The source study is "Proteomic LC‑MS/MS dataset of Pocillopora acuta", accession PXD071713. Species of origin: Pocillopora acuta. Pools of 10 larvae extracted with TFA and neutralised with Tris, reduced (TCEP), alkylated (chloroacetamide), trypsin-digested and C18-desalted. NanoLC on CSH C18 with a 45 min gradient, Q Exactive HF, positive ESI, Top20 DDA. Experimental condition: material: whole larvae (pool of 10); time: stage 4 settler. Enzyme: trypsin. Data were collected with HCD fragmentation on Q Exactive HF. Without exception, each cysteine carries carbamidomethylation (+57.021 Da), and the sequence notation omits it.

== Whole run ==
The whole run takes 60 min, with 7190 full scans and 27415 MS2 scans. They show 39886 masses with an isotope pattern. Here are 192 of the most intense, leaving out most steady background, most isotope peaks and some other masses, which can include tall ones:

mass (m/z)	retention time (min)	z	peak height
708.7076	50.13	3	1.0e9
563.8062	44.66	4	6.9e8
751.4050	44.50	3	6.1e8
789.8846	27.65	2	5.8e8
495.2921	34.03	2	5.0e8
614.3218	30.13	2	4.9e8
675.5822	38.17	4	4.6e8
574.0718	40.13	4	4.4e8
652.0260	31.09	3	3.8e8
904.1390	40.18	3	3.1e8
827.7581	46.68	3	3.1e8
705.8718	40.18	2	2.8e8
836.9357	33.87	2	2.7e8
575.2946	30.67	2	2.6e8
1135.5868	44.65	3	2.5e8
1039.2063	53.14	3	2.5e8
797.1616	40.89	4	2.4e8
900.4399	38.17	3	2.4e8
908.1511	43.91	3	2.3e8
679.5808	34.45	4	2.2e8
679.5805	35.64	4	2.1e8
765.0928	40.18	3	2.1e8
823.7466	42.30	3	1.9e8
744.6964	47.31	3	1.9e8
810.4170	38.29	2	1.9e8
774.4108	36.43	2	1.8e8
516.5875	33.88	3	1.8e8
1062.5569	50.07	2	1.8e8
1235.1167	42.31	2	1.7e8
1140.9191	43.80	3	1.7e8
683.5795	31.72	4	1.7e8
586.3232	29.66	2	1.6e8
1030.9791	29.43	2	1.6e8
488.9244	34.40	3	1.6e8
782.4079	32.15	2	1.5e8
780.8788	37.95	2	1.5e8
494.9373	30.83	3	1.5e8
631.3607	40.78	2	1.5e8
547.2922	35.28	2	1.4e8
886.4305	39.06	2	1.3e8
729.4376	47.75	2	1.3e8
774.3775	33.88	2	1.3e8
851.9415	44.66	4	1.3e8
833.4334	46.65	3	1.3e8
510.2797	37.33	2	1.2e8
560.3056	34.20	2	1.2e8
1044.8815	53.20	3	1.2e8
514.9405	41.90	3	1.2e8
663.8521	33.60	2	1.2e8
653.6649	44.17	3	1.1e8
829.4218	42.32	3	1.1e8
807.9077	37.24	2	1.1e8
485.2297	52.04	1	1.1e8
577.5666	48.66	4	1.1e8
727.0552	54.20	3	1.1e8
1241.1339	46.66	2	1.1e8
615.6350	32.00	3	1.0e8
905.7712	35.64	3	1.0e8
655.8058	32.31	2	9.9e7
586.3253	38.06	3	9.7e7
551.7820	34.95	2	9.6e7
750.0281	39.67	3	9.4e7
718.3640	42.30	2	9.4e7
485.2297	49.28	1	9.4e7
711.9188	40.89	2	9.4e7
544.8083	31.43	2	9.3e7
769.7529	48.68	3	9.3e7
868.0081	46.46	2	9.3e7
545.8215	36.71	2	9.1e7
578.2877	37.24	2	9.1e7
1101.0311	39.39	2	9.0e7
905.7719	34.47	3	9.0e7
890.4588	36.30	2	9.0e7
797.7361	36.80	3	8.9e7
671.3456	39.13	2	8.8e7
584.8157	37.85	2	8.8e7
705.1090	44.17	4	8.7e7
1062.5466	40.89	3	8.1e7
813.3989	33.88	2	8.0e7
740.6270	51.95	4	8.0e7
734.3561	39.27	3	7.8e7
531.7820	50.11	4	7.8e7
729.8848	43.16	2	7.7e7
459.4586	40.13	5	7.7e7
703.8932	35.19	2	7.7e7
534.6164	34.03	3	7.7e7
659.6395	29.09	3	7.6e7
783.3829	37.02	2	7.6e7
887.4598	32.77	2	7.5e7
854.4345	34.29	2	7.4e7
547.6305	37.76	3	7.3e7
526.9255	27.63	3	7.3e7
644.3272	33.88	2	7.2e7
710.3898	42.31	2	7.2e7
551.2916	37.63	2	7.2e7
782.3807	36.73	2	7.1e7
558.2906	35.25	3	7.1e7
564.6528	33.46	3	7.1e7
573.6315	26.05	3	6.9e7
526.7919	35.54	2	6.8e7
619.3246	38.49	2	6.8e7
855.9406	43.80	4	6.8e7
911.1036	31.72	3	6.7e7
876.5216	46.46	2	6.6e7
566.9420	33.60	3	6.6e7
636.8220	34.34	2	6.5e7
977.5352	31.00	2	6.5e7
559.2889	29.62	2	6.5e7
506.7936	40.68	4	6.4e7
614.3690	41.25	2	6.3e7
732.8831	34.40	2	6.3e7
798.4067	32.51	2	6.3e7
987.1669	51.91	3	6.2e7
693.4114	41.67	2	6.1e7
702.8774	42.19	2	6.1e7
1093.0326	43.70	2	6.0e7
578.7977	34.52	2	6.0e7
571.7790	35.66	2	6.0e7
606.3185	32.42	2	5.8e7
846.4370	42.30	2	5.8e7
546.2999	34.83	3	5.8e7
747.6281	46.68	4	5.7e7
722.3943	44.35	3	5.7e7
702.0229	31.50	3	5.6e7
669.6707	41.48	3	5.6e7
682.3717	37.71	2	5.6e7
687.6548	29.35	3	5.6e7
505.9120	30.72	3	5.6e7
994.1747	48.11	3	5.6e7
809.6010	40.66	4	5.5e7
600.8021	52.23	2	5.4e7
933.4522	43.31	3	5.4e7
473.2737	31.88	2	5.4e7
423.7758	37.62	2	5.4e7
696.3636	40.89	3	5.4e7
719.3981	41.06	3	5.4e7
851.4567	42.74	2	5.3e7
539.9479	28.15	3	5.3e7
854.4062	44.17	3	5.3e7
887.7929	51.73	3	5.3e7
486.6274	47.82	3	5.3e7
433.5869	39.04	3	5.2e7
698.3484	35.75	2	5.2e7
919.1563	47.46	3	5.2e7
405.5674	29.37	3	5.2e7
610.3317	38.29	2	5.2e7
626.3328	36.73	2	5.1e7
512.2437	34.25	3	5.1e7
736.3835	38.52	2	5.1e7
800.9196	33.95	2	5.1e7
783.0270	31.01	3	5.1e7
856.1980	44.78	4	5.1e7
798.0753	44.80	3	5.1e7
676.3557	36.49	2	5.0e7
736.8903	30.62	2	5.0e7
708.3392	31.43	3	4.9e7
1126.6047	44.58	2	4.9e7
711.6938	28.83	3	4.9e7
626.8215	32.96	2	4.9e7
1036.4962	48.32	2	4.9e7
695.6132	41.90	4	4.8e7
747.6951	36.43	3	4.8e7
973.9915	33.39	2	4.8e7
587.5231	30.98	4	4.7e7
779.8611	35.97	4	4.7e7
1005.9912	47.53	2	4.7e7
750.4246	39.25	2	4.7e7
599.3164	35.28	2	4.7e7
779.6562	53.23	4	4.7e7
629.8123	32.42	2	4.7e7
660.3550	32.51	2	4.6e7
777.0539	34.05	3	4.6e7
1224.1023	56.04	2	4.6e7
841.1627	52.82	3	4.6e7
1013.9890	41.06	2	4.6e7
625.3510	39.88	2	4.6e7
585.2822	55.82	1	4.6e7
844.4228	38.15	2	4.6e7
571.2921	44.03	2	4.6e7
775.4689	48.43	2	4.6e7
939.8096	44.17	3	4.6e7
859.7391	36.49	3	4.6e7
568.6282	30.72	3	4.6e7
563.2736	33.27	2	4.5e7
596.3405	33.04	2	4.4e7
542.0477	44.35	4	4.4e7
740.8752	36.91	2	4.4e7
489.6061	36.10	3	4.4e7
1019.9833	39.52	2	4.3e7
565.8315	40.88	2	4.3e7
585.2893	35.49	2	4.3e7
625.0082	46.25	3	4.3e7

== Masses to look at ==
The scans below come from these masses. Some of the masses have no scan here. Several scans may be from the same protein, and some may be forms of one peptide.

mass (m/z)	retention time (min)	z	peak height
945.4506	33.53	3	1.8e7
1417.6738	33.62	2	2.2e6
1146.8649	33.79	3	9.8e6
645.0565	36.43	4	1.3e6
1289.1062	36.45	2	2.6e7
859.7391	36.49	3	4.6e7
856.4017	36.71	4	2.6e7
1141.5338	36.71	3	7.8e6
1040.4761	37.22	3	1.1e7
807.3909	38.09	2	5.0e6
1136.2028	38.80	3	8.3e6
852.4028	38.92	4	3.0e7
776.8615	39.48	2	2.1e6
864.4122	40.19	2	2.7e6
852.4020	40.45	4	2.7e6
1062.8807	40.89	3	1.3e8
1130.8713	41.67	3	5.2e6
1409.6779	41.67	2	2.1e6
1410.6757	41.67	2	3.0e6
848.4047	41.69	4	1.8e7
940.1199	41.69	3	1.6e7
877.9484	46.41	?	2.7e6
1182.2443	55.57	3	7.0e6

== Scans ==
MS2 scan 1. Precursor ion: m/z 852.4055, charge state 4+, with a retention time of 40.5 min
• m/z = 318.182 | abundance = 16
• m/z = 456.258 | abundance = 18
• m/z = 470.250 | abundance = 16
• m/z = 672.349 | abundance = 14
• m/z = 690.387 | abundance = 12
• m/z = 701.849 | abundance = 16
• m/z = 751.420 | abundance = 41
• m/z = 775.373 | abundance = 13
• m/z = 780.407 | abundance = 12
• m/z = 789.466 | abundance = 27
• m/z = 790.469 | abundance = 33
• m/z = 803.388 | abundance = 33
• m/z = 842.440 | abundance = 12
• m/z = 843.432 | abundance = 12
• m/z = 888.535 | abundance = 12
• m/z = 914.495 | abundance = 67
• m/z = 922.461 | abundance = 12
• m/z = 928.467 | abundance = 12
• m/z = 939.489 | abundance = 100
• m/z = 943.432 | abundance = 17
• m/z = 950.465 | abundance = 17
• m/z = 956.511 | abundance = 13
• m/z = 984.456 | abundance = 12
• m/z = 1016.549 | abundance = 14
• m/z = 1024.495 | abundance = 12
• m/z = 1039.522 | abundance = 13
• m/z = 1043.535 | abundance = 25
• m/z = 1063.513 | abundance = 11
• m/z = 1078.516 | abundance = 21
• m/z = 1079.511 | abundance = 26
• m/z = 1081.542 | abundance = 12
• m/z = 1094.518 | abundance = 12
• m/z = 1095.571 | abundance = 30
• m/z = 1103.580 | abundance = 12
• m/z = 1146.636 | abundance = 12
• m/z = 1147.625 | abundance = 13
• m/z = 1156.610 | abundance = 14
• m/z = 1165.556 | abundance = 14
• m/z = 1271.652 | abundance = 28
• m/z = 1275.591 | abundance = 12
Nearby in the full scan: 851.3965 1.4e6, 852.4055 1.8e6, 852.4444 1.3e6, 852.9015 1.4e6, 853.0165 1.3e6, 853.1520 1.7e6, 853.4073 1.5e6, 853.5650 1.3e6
Proposed sequence: FRAPEAMFQPSFLGMESAGIHETTYNSIM(+15.99)K (20%) / FRAPEAMFQPSFLGM(+15.99)ESAGIHETTYNSIMK (20%)
Same sequence; the site is what is uncertain.
Assignments for the leading candidate:
  672.35 b6
  775.37 y14-H2O^2
  803.39 b7
  922.46 a8
  950.47 b8
  1078.52 b9
  1079.51 b9 M+1

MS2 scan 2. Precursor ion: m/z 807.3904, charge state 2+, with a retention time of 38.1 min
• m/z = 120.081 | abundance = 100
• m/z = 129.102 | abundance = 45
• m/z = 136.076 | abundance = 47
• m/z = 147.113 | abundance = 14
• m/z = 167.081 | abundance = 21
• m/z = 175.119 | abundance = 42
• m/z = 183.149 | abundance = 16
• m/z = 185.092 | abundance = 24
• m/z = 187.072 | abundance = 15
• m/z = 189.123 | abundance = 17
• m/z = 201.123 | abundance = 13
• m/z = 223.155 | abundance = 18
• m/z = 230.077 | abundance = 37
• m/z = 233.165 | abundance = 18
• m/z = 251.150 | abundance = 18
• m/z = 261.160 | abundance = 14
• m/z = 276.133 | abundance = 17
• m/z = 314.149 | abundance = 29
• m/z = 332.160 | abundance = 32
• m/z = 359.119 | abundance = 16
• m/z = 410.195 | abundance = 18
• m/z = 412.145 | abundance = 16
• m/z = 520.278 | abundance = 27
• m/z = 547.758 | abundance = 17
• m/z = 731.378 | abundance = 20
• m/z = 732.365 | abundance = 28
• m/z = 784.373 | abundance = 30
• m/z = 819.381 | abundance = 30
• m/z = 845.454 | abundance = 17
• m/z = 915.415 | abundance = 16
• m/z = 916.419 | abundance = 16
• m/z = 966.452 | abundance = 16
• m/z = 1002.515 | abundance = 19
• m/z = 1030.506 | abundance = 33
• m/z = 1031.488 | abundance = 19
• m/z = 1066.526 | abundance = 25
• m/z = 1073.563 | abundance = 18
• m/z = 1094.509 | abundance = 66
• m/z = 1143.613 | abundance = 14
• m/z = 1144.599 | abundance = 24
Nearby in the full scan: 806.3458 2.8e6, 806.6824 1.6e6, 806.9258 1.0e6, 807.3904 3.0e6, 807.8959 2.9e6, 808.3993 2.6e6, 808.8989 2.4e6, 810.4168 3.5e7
Proposed sequence: FRAPEAM(+15.99)FQPSFLG (60%)
Assignments:
  120.08 imm(F)
  189.12 y2
  314.15 internal PSF-H2O
  332.16 internal PSF
  410.20 b7^2
  520.28 y5
  547.76 b9^2
  819.38 b7
  966.45 b8
  1030.51 b9-CH4SO
  1094.51 b9

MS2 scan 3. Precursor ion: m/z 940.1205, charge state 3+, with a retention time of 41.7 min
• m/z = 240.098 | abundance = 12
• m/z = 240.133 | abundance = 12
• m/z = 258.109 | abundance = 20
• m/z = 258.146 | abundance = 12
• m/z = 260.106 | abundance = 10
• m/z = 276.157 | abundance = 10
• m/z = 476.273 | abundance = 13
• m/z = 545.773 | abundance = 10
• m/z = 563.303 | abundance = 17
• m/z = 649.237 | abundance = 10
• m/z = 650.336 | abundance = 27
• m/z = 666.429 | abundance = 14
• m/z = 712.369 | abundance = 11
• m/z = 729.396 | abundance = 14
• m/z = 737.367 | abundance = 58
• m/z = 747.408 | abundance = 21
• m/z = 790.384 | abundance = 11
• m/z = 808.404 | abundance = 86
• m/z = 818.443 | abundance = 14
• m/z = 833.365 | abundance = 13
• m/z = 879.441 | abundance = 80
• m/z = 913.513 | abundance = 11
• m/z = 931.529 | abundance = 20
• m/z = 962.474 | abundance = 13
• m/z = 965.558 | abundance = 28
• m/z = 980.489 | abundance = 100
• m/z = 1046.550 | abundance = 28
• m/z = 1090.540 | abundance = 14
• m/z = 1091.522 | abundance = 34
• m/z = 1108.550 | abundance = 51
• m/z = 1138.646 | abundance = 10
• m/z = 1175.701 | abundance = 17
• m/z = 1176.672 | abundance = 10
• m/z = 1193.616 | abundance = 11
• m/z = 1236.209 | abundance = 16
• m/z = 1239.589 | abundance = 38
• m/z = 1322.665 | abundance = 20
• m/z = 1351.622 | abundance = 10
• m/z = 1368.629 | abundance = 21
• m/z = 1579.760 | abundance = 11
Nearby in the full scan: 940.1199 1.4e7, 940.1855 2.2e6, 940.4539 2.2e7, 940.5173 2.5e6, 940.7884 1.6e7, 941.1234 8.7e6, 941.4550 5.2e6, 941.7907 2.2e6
Proposed sequence: EKLNYVALDFEQEMQTAASSSSLEK (99%)
Assignments:
  240.10 internal EQ-H2O
  240.13 b2-H2O
  258.11 internal EQ
  258.15 b2
  260.11 internal MQ
  276.16 y2
  476.27 y4
  545.77 y11-H2O^2
  563.30 y5
  650.34 y6
  729.40 b6-H2O
  737.37 y7
  747.41 b6
  790.38 b13^2
  808.40 y8
  818.44 b7
  879.44 y9
  913.51 b8-H2O
  931.53 b8
  962.47 y10-H2O
  980.49 y10
  1046.55 b9
  1090.54 y11-H2O
  1091.52 y11-NH3
  1108.55 y11
  1193.62 b10
  1239.59 y12
  1322.67 b11
  1368.63 y13
  1579.76 b13

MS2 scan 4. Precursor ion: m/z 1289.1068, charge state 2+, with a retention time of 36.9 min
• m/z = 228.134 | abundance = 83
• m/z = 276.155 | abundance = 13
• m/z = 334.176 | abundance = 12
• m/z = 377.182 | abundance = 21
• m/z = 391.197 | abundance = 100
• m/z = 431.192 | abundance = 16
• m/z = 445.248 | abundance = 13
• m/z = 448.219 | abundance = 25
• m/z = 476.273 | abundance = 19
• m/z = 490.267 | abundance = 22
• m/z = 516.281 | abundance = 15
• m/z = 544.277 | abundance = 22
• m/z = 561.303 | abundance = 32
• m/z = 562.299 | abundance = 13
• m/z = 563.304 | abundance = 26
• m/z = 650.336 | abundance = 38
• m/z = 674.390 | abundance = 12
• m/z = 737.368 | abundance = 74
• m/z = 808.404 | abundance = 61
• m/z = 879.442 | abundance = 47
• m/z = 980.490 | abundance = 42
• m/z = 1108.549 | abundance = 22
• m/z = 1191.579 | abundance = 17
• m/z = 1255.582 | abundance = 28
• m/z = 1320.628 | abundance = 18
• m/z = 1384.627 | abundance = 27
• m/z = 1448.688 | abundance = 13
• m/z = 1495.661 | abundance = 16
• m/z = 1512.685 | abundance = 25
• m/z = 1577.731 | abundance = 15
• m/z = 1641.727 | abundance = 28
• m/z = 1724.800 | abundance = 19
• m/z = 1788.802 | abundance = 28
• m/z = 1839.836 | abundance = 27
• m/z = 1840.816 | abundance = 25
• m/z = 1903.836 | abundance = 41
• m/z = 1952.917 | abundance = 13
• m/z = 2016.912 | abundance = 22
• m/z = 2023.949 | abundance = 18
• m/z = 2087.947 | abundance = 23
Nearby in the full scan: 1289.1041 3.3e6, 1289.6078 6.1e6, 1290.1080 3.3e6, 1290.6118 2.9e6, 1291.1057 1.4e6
Against scan 3, this peptide measures about 241.14 Da lighter. Recurring here: scan 3's y4, y5, y6, y7, y8, y9, y10 and y11.
Proposed sequence: LNYVALDFEQEM(+15.99)QTAASSSSLEK (99%)
Assignments:
  228.13 b2
  276.16 y2
  334.18 internal YVA
  377.18 internal NYV
  391.20 b3
  448.22 internal NYVA
  476.27 y4
  490.27 b4
  544.28 b5-NH3
  561.30 b5
  563.30 y5
  650.34 y6
  674.39 b6
  737.37 y7
  808.40 y8
  879.44 y9
  980.49 y10
  1108.55 y11
  1191.58 y12-CH4SO
  1255.58 y12
  1320.63 y13-CH4SO
  1384.63 y13
  1448.69 y14-CH4SO
  1495.66 y14-NH3
  1512.69 y14
  1577.73 y15-CH4SO
  1641.73 y15
  1724.80 y16-CH4SO
  1788.80 y16
  1839.84 y17-CH4SO
  1903.84 y17
  1952.92 y18-CH4SO
  2016.91 y18
  2023.95 y19-CH4SO
  2087.95 y19

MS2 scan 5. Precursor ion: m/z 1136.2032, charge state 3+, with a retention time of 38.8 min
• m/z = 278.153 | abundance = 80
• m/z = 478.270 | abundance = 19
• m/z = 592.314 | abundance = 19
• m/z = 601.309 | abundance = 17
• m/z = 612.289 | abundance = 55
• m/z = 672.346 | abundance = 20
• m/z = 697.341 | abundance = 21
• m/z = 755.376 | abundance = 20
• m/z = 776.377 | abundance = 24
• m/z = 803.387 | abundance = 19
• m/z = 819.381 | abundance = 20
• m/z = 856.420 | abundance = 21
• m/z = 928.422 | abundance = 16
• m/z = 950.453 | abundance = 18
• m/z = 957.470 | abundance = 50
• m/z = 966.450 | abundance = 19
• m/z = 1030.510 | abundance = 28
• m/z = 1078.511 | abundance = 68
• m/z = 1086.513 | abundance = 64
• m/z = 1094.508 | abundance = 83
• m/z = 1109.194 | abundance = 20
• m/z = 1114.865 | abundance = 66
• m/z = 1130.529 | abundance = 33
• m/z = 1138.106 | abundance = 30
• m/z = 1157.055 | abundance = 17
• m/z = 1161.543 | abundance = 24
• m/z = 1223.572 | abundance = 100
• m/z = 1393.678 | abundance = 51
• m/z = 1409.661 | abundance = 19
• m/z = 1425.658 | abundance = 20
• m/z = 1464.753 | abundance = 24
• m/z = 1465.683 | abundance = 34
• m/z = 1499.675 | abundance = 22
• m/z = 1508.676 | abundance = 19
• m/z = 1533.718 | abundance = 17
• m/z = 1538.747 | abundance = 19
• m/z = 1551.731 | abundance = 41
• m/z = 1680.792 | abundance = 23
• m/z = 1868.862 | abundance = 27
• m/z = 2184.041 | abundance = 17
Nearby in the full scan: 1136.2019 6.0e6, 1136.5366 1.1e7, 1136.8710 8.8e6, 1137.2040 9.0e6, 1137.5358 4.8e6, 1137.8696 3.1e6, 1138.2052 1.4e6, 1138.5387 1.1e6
Proposed sequence: FRAPEAM(+15.99)FQPSFLGMESAGIHETTYNSIMK (99%)
Assignments:
  278.15 y2
  478.27 y4
  592.31 y5
  601.31 b5
  612.29 y10^2
  672.35 b6
  697.34 y12^2
  755.38 y6
  776.38 y14^2
  819.38 b7
  856.42 y7
  928.42 b16^2
  957.47 y8
  966.45 b8
  1030.51 b9-CH4SO
  1086.51 y9
  1094.51 b9
  1114.87 p-CH4SO^3
  1130.53 p-NH3^3
  1157.06 y21^2
  1223.57 y10
  1393.68 y12
  1425.66 b12
  1499.68 b27-H2O^2
  1508.68 b27^2
  1538.75 b13
  1680.79 y15
  1868.86 y17
  2184.04 b20

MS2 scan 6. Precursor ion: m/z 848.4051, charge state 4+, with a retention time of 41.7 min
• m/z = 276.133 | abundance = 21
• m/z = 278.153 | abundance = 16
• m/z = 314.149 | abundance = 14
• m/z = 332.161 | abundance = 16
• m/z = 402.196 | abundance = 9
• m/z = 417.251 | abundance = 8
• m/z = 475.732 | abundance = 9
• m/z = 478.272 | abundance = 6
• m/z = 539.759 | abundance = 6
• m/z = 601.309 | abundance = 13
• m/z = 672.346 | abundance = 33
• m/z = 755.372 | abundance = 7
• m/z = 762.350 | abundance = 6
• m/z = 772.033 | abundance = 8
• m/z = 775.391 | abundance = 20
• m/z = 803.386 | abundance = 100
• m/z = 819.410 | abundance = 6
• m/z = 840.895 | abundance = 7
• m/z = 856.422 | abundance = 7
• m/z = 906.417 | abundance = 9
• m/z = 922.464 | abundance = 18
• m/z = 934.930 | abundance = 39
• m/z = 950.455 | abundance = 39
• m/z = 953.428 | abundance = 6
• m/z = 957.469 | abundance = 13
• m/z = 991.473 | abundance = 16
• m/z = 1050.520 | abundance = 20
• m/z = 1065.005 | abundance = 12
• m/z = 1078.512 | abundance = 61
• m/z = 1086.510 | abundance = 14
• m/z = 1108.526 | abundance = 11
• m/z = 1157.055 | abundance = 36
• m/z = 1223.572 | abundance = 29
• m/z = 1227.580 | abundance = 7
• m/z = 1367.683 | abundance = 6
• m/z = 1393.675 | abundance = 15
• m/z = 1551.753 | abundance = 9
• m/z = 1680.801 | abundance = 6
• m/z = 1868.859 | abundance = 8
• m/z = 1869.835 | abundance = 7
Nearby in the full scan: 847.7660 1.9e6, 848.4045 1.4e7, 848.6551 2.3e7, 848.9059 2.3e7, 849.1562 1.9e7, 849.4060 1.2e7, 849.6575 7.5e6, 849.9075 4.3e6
Relative to scan 5, this peptide measures about 16.00 Da lighter. Shared peaks include that scan's y7, y8, y9, y10, y12, y15, y17 and y21^2. Shifted by that mass: that scan's b7 to 803.39, b8 to 950.46, b9 to 1078.51.
Proposed sequence: FRAPEAMFQPSFLGMESAGIHETTYNSIMK (98%)
Assignments:
  276.13 internal FQ
  278.15 y2
  314.15 internal PSF-H2O
  332.16 internal PSF
  402.20 b7^2
  475.73 b8^2
  478.27 y4
  539.76 b9^2
  601.31 b5
  672.35 b6
  755.37 y6
  775.39 a7
  803.39 b7
  840.90 y15^2
  856.42 y7
  906.42 y16^2
  922.46 a8
  934.93 y17^2
  950.46 b8
  957.47 y8
  991.47 y18^2
  1050.52 a9
  1065.01 y19^2
  1078.51 b9
  1086.51 y9
  1108.53 y20^2
  1157.06 y21^2
  1223.57 y10
  1393.68 y12
  1551.75 y14
  1680.80 y15
  1868.86 y17

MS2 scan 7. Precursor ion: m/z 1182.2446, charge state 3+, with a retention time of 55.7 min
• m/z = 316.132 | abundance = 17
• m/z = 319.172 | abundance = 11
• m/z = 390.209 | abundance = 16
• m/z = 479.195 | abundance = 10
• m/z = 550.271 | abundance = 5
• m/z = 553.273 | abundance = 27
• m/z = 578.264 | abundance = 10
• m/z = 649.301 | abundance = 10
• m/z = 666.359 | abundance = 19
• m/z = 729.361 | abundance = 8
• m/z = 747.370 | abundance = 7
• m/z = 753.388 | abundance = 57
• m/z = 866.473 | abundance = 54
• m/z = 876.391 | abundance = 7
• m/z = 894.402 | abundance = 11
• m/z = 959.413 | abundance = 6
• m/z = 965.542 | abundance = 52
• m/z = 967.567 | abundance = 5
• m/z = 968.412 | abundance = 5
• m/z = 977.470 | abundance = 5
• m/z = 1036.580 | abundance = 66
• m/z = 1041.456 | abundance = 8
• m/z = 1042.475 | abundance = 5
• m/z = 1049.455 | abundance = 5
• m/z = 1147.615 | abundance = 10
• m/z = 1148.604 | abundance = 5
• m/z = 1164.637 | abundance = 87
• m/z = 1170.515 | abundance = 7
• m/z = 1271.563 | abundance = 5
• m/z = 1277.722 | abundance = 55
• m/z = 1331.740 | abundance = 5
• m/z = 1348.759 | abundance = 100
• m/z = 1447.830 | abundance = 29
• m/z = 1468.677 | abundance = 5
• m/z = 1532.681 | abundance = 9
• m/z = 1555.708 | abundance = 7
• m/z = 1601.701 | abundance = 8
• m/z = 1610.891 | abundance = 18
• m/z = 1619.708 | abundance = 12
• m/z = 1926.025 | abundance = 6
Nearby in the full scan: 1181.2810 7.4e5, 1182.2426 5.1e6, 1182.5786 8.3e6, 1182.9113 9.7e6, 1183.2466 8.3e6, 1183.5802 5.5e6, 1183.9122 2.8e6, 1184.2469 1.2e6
Proposed sequence: EKM(+31.99)TQIMFETFNSPAM(+15.99)YVAIQAVLSLYASGR (50%) / EKMTQIM(+31.99)FETFNSPAM(+15.99)YVAIQAVLSLYASGR (35%)
Same sequence; the site is what is uncertain.
Assignments for the leading candidate:
  316.13 internal PAM(+15.99)
  319.17 y3
  390.21 y4
  479.20 internal PAM(+15.99)Y
  553.27 y5
  578.26 internal PAM(+15.99)YV
  649.30 internal PAM(+15.99)YVA
  666.36 y6
  753.39 y7
  866.47 y8
  876.39 b7-H2O
  894.40 b7
  959.41 b16-NH3^2
  965.54 y9
  1036.58 y10
  1049.46 b17^2
  1147.62 y11-NH3
  1164.64 y11
  1170.52 b9
  1271.56 b10
  1277.72 y12
  1331.74 y13-NH3
  1348.76 y13
  1447.83 y14
  1532.68 b12
  1601.70 b13-H2O
  1610.89 y15
  1619.71 b13
  1926.03 y18

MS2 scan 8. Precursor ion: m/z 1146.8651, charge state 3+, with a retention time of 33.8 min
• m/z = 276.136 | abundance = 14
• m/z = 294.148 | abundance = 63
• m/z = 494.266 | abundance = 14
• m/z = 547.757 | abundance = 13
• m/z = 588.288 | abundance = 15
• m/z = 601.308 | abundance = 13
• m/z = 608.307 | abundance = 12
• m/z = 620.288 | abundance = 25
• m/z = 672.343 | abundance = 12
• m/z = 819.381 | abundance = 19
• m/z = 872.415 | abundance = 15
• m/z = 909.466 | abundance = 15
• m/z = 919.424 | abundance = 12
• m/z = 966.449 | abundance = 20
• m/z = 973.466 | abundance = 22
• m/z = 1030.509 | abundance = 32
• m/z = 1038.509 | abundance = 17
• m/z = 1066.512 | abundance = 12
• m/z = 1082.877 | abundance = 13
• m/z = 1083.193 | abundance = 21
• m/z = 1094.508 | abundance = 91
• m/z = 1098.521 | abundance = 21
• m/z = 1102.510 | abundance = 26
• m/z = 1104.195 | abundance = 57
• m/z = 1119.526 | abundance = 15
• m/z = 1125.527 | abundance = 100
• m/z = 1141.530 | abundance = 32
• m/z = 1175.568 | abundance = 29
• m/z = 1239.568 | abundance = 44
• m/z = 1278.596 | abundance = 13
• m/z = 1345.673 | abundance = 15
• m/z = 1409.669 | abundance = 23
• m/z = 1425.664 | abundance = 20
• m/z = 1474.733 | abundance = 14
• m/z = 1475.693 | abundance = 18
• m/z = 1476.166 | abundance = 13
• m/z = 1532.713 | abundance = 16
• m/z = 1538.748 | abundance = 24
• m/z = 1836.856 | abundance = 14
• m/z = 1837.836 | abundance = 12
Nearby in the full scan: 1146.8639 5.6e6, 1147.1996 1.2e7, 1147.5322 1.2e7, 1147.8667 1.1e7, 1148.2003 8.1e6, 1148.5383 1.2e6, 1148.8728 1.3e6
Proposed sequence: FRAPEAMFQPSFLGM(+31.99)ESAGIHETTYNSIM(+15.99)K (30%)
Assignments:
  276.14 y2-H2O
  294.15 y2
  494.27 y4
  588.29 b10^2
  601.31 b5
  608.31 y5
  620.29 y10^2
  672.34 b6
  872.42 y7
  909.47 y8-CH4SO
  973.47 y8
  1038.51 y9-CH4SO
  1102.51 y9
  1125.53 p-CH4SO^3
  1175.57 b10
  1239.57 y10
  1345.67 y12-CH4SO
  1409.67 b12

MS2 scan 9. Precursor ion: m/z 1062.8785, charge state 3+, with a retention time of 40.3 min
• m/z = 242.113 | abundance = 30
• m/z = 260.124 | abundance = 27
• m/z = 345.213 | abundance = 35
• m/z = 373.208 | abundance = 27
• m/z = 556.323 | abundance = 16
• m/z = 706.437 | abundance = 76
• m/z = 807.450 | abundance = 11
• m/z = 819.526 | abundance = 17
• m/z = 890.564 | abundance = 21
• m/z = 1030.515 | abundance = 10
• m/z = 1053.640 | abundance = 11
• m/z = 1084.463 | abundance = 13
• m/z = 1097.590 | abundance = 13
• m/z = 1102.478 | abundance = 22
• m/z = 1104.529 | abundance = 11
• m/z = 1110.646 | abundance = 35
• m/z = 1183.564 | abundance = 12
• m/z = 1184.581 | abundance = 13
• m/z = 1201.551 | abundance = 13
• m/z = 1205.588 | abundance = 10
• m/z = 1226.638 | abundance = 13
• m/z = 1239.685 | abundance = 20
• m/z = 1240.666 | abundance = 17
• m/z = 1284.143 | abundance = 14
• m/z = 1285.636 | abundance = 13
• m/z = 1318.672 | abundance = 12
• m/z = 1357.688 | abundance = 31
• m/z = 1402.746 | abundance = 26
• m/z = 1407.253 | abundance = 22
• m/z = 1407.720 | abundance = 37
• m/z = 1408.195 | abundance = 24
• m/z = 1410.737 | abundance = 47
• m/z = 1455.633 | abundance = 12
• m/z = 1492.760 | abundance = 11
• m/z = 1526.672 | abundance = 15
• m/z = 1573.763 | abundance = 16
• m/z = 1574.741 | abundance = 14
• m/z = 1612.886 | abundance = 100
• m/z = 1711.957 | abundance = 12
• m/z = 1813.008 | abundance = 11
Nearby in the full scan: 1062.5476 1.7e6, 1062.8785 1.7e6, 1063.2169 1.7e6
Proposed sequence: TTGIVFDSGDGVSHTVPIYEGYALPHAILR with an M+1 precursor (35%)
Assignments:
  242.11 b3-H2O
  260.12 b3
  345.21 y6-NH3^2
  373.21 b4
  706.44 y6
  819.53 y7
  890.56 y8
  1110.65 y10
  1226.64 y23^2
  1239.69 y11
  1284.14 y24^2
  1357.69 y25^2
  1402.75 y12
  1573.76 b16
  1612.89 y14
  1711.96 y15
  1813.01 y16

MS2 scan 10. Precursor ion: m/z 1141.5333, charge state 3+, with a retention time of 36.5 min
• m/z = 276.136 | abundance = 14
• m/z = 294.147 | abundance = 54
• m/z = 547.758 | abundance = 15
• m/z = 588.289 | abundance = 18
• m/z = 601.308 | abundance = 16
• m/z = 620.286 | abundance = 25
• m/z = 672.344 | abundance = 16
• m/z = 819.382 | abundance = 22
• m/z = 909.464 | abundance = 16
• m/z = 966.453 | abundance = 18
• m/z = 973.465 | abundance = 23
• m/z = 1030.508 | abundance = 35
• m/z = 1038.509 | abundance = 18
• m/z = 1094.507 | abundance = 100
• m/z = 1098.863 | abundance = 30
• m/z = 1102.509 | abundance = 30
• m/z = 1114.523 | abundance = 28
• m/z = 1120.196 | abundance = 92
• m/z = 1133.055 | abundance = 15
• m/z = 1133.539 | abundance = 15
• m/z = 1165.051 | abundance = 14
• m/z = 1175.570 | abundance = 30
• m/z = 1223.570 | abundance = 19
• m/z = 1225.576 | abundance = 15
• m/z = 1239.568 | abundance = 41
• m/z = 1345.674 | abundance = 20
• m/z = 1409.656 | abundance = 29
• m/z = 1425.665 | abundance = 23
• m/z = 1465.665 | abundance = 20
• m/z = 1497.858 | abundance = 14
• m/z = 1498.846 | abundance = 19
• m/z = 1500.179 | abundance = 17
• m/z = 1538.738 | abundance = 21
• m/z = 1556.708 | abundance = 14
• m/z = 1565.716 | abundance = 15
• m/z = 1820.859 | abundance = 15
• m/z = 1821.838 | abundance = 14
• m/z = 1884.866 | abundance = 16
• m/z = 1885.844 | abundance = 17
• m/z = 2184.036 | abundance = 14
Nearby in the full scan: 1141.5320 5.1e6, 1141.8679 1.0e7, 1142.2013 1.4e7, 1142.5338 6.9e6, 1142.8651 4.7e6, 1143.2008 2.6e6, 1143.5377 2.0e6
Compared with scan 5, the neutral mass is about 15.99 Da heavier. The peaks in common include scan 5's b5, b6, b7, b8, b9, b12, b13 and b20. Shifted by that mass, divided by the ion's charge: scan 5's y2 to 294.15, y8 to 973.47, y9 to 1102.51, y10 to 1239.57, y10^2 to 620.29.
Proposed sequence: FRAPEAM(+15.99)FQPSFLGMESAGIHETTYNSIM(+15.99)K (90%)
Assignments:
  276.14 y2-H2O
  294.15 y2
  547.76 b9^2
  588.29 y10-CH4SO^2
  601.31 b5
  620.29 y10^2
  672.34 b6
  819.38 b7
  909.46 y8-CH4SO
  966.45 b8
  973.47 y8
  1030.51 b9-CH4SO
  1038.51 y9-CH4SO
  1094.51 b9
  1102.51 y9
  1120.20 p-CH4SO^3
  1165.05 y21^2
  1175.57 y10-CH4SO
  1225.58 b22^2
  1239.57 y10
  1345.67 y12-CH4SO
  1409.66 y12
  1425.67 b12
  1500.18 b27-NH3^2
  1538.74 b13
  1556.71 b28-NH3^2
  1820.86 y17-CH4SO
  1884.87 y17
  2184.04 b20

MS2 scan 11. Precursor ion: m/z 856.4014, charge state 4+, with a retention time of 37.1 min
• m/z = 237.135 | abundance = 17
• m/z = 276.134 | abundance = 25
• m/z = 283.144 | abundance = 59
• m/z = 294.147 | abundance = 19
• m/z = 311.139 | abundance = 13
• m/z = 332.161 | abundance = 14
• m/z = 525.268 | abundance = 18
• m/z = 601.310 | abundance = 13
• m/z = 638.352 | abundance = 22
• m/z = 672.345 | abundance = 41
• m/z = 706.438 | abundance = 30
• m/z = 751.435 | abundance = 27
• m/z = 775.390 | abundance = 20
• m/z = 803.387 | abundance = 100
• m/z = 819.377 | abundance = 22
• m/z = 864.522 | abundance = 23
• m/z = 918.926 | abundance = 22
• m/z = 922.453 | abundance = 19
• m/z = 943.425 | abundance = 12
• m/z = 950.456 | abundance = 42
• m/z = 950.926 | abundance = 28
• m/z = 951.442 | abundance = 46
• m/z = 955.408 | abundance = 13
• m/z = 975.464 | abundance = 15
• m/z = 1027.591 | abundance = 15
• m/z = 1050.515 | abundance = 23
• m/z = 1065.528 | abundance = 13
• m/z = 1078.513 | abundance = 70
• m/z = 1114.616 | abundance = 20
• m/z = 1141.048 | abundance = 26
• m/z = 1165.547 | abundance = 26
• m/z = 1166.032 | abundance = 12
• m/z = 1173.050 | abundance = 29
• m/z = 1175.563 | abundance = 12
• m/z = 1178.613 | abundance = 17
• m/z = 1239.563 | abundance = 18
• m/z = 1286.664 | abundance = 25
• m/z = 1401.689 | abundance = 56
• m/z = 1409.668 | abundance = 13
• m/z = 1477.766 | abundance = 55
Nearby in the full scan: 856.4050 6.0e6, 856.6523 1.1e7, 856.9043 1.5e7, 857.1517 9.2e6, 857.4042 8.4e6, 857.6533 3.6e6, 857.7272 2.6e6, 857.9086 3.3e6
Same neutral mass as scan 10, in a different charge state. A modification may sit on another residue here, which would move the fragments between the two sites. Shared peaks include scan 10's b5, b6, y2 and y10.
Proposed sequence: FRAPEAMFQPSFLGM(+15.99)ESAGIHETTYNSIM(+15.99)K (90%)
Assignments:
  294.15 y2
  332.16 internal PSF
  601.31 b5
  672.35 b6
  775.39 a7
  803.39 b7
  918.93 y17-CH4SO^2
  950.46 b8
  950.93 y17^2
  1050.52 a9
  1078.51 b9
  1141.05 y21-CH4SO^2
  1173.05 y21^2
  1175.56 b10
  1239.56 y10
  1409.67 b12

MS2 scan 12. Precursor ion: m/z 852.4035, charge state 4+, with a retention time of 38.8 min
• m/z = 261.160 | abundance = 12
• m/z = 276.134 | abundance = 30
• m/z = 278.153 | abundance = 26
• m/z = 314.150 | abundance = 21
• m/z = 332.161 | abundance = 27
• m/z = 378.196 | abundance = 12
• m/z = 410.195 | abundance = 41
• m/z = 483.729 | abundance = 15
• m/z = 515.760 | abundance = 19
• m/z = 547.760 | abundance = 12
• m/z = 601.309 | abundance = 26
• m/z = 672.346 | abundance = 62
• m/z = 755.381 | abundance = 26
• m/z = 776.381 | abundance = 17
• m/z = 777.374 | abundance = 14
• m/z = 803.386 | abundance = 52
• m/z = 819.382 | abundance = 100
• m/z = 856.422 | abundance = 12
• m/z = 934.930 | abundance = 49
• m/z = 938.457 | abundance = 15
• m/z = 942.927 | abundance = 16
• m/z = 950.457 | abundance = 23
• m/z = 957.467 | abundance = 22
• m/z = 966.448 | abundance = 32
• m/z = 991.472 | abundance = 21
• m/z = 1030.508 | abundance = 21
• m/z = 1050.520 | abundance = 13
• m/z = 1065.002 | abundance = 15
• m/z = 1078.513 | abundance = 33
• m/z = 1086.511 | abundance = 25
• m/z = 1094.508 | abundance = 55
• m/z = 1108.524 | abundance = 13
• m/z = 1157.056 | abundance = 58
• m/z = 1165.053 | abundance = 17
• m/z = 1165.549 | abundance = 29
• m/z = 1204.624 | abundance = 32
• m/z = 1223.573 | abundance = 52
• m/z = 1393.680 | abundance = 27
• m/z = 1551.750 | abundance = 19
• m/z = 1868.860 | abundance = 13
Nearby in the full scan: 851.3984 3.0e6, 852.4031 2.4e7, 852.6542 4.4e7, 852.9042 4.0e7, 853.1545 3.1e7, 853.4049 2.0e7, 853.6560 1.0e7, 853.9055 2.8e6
Same neutral mass as scan 5, at another charge and at about the same time. The peaks in common include that scan's y7, y8, y9, y10, y12, y14^2, y17 and y21^2.
Proposed sequence: FRAPEAM(+15.99)FQPSFLGMESAGIHETTYNSIMK (99%)
Assignments:
  261.16 internal FL
  276.13 internal FQ
  278.15 y2
  314.15 internal PSF-H2O
  332.16 internal PSF
  378.20 y6^2
  410.20 b7^2
  483.73 b8^2
  547.76 b9^2
  601.31 b5
  672.35 b6
  755.38 y6
  776.38 y14^2
  819.38 b7
  856.42 y7
  934.93 y17^2
  938.46 a8
  957.47 y8
  966.45 b8
  991.47 y18^2
  1030.51 b9-CH4SO
  1065.00 y19^2
  1086.51 y9
  1094.51 b9
  1108.52 y20^2
  1157.06 y21^2
  1223.57 y10
  1393.68 y12
  1551.75 y14
  1868.86 y17

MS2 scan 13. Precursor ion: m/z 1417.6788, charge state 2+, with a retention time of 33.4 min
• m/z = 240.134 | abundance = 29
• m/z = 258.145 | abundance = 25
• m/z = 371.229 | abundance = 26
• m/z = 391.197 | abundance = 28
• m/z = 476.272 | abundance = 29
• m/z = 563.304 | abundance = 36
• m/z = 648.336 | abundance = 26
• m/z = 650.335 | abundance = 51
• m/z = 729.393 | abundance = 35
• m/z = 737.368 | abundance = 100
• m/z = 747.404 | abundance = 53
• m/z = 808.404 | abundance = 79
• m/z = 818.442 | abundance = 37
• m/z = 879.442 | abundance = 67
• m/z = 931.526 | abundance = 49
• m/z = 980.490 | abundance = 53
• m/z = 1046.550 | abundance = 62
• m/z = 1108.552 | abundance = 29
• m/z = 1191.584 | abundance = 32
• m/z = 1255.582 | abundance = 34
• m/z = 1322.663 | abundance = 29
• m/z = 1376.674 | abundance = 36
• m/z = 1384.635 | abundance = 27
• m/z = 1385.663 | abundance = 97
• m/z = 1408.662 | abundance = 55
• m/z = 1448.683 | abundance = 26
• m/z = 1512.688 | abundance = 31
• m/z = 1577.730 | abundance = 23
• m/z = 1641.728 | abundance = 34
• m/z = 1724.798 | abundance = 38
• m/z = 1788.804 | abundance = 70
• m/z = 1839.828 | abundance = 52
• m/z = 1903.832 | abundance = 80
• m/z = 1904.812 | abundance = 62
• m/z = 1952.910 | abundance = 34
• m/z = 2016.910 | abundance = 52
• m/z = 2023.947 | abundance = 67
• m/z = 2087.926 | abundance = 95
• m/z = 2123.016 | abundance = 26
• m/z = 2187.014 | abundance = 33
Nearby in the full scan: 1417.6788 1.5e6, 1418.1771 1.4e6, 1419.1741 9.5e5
Compared with scan 3, this peptide measures about 16.00 Da heavier. Recurring here: that scan's y4, y5, y6, y7, y8, y9, y10 and y11. Shifted by that mass: that scan's y12 to 1255.58, y13 to 1384.64.
Proposed sequence: EKLNYVALDFEQEM(+15.99)QTAASSSSLEK (99%)
Assignments:
  240.13 b2-H2O
  258.15 b2
  371.23 b3
  391.20 internal LNY
  476.27 y4
  563.30 y5
  648.34 b5
  650.34 y6
  729.39 b6-H2O
  737.37 y7
  747.40 b6
  808.40 y8
  818.44 b7
  879.44 y9
  931.53 b8
  980.49 y10
  1046.55 b9
  1108.55 y11
  1191.58 y12-CH4SO
  1255.58 y12
  1322.66 b11
  1384.64 y13
  1408.66 p-H2O^2
  1448.68 y14-CH4SO
  1512.69 y14
  1577.73 y15-CH4SO
  1641.73 y15
  1724.80 y16-CH4SO
  1788.80 y16
  1839.83 y17-CH4SO
  1903.83 y17
  1952.91 y18-CH4SO
  2016.91 y18
  2023.95 y19-CH4SO
  2123.02 y20-CH4SO
  2187.01 y20

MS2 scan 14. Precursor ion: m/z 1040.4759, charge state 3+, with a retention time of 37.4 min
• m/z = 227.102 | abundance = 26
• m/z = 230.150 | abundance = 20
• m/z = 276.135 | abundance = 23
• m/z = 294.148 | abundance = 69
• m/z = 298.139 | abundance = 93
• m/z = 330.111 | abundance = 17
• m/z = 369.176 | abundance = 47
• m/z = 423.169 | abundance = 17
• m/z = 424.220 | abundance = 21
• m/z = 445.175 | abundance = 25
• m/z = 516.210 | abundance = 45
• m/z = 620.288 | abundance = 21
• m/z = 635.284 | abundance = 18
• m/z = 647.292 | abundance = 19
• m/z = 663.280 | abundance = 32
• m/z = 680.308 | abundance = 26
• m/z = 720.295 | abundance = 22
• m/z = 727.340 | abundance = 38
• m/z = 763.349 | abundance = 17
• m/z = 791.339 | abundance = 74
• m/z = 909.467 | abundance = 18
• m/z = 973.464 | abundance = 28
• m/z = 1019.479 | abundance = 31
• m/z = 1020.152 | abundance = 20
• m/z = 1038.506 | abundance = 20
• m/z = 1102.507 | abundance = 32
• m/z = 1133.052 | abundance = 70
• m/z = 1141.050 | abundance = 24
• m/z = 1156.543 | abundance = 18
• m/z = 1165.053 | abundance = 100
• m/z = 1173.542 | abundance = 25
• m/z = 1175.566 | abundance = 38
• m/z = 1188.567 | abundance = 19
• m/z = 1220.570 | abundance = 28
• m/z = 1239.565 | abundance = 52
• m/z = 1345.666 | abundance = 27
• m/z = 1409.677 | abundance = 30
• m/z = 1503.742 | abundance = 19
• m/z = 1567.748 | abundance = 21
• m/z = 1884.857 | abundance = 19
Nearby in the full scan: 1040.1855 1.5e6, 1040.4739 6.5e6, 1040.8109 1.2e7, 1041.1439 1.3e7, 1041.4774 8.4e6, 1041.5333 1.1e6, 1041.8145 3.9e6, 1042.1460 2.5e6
Relative to scan 11, this peptide measures about 303.17 Da lighter. Shared peaks include that scan's y2 and y10. Shifted by that mass: scan 11's b5 to 298.14 (b3 here), b6 to 369.18 (b4 here).
Proposed sequence: APEAM(+15.99)FQPSFLGMESAGIHETTYNSIM(+15.99)K (90%)
Assignments:
  227.10 internal PE
  230.15 y2-CH4SO
  276.14 y2-H2O
  294.15 y2
  298.14 b3
  369.18 b4
  423.17 internal M(+15.99)FQ
  445.18 internal PEAM(+15.99)
  516.21 b5
  620.29 y10^2
  635.28 a6
  663.28 b6
  727.34 b7-CH4SO
  763.35 a7
  791.34 b7
  909.47 y8-CH4SO
  973.46 y8
  1038.51 y9-CH4SO
  1102.51 y9
  1133.05 y21-CH4SO^2
  1165.05 y21^2
  1175.57 y10-CH4SO
  1220.57 y22-NH3^2
  1239.57 y10
  1345.67 y12-CH4SO
  1409.68 y12
  1503.74 y14-CH4SO
  1567.75 y14
  1884.86 y17

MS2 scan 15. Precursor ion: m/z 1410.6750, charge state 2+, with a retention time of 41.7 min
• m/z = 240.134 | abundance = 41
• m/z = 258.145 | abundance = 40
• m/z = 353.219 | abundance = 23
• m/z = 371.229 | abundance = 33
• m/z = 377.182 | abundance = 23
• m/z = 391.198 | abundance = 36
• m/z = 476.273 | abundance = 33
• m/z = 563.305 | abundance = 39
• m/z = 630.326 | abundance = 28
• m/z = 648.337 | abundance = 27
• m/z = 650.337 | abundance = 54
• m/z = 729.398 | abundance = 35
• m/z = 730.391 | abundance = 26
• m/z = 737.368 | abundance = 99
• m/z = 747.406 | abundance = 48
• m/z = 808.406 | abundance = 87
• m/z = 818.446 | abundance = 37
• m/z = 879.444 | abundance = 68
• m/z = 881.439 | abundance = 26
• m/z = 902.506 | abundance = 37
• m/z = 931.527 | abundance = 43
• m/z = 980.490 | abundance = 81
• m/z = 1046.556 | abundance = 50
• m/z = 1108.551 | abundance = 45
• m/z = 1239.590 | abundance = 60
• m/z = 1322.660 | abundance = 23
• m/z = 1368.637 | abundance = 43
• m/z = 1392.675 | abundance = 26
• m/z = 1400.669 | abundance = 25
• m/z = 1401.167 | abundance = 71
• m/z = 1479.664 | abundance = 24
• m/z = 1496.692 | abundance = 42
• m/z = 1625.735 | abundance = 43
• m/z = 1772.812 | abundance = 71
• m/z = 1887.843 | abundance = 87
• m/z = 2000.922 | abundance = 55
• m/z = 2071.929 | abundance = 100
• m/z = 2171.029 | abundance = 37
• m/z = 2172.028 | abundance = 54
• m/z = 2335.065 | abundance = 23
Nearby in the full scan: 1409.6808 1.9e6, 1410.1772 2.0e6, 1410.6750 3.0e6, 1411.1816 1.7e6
Proposed sequence: EKLNYVALDFEQEMQTAASSSSLEK with an M+2 precursor (99%)
Assignments:
  240.13 b2-H2O
  258.15 b2
  353.22 b3-H2O
  371.23 b3
  377.18 internal NYV
  391.20 internal LNY
  476.27 y4
  563.31 y5
  630.33 b5-H2O
  648.34 b5
  650.34 y6
  729.40 b6-H2O
  737.37 y7
  747.41 b6
  808.41 y8
  818.45 b7
  879.44 y9
  931.53 b8
  980.49 y10
  1046.56 b9
  1108.55 y11
  1239.59 y12
  1322.66 b11
  1368.64 y13
  1400.67 p-H2O^2
  1401.17 p-NH3^2
  1479.66 y14-NH3
  1496.69 y14
  1625.74 y15
  1772.81 y16
  1887.84 y17
  2000.92 y18
  2171.03 y20
  2172.03 y20 M+1

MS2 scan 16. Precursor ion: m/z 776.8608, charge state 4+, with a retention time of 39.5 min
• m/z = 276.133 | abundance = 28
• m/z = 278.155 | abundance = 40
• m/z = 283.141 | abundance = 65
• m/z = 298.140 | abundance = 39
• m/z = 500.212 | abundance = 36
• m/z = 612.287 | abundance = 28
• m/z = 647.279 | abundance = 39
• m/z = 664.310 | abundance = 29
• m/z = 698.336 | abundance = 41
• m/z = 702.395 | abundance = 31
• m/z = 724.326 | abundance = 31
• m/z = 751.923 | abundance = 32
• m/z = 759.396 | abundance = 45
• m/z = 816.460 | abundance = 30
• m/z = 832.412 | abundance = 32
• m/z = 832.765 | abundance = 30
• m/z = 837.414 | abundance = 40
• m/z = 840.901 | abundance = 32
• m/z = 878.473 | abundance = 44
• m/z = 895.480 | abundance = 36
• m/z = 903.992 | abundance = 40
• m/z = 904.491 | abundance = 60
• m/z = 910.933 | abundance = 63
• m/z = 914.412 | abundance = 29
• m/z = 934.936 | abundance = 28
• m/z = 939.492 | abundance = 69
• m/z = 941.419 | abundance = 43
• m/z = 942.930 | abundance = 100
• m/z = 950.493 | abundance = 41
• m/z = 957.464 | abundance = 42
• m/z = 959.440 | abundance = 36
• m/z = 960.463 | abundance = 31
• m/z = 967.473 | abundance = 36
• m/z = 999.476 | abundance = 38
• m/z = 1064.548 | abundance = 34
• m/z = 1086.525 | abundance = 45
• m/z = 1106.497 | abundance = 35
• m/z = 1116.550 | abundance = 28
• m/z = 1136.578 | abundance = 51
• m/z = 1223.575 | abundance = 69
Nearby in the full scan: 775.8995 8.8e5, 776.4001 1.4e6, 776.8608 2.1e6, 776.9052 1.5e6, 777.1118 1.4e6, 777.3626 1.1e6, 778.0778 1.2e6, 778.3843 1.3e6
Proposed sequence: APEAMFQPSFLGM(+15.99)ESAGIHETTYNSIMK with an M+1 precursor (90%)
Assignments:
  278.16 y2
  298.14 b3
  500.21 b5
  612.29 y10^2
  647.28 b6
  840.90 y15^2
  910.93 y17-CH4SO^2
  914.41 y16^2
  941.42 b9-H2O
  942.93 y17^2
  957.46 y8
  959.44 b9
  967.47 y18-CH4SO^2
  999.48 y18^2
  1086.53 y9
  1106.50 b10
  1223.58 y10

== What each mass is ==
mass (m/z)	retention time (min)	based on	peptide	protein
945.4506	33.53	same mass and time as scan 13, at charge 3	EKLNYVALDFEQEM(+15.99)QTAASSSSLEK	Actin, cytoplasmic (A0A3M6TK64)
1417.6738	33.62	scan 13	EKLNYVALDFEQEM(+15.99)QTAASSSSLEK	Actin, cytoplasmic (A0A3M6TK64)
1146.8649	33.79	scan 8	FRAPEAMFQPSFLGM(+31.99)ESAGIHETTYNSIM(+15.99)K (only a guess)	Actin, cytoplasmic (A0A3M6TK64), if the peptide is right
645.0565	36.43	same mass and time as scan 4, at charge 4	LNYVALDFEQEM(+15.99)QTAASSSSLEK	Actin, cytoplasmic (A0A3M6TK64)
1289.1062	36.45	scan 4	LNYVALDFEQEM(+15.99)QTAASSSSLEK	Actin, cytoplasmic (A0A3M6TK64)
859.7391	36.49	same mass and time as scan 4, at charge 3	LNYVALDFEQEM(+15.99)QTAASSSSLEK	Actin, cytoplasmic (A0A3M6TK64)
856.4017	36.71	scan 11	FRAPEAMFQPSFLGM(+15.99)ESAGIHETTYNSIM(+15.99)K	Actin, cytoplasmic (A0A3M6TK64)
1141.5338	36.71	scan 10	FRAPEAM(+15.99)FQPSFLGMESAGIHETTYNSIM(+15.99)K	Actin, cytoplasmic (A0A3M6TK64)
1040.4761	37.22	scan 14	APEAM(+15.99)FQPSFLGMESAGIHETTYNSIM(+15.99)K	Actin, cytoplasmic (A0A3M6TK64)
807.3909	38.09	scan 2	FRAPEAM(+15.99)FQPSFLG (uncertain)	Actin, cytoplasmic (A0A3M6TK64), if the peptide is right
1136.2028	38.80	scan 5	FRAPEAM(+15.99)FQPSFLGMESAGIHETTYNSIMK	Actin, cytoplasmic (A0A3M6TK64)
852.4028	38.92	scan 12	FRAPEAM(+15.99)FQPSFLGMESAGIHETTYNSIMK	Actin, cytoplasmic (A0A3M6TK64)
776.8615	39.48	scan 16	APEAMFQPSFLGM(+15.99)ESAGIHETTYNSIMK with an M+1 precursor	Actin, cytoplasmic (A0A3M6TK64)
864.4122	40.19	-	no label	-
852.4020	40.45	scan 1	FRAPEAMFQPSFLGMESAGIHETTYNSIM(+15.99)K (only a guess)	Actin, cytoplasmic (A0A3M6TK64), if the peptide is right
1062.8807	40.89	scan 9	TTGIVFDSGDGVSHTVPIYEGYALPHAILR with an M+1 precursor (only a guess)	Actin, cytoplasmic (A0A3M6TK64), if the peptide is right
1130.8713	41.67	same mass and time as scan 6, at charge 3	FRAPEAMFQPSFLGMESAGIHETTYNSIMK	Actin, cytoplasmic (A0A3M6TK64)
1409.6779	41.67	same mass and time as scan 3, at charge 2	EKLNYVALDFEQEMQTAASSSSLEK	Actin, cytoplasmic (A0A3M6TK64)
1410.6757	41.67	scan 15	EKLNYVALDFEQEMQTAASSSSLEK with an M+2 precursor	Actin, cytoplasmic (A0A3M6TK64)
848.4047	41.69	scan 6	FRAPEAMFQPSFLGMESAGIHETTYNSIMK	Actin, cytoplasmic (A0A3M6TK64)
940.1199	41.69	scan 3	EKLNYVALDFEQEMQTAASSSSLEK	Actin, cytoplasmic (A0A3M6TK64)
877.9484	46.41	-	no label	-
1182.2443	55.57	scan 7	EKM(+31.99)TQIMFETFNSPAM(+15.99)YVAIQAVLSLYASGR (site uncertain)	Actin, cytoplasmic (A0A3M6TK64)

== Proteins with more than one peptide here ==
- Scans 3, 4, 5, 6, 7, 10, 11, 12, 13, 14, 15 and 16: 5 peptides of Actin, cytoplasmic (pdam_00019851, A0A3M6TK64, Pocillopora damicornis). These scans cover residues 118-148, 215-239 and 256-285 of its 376 residues. Scans 1, 2, 8 and 9 may belong here too.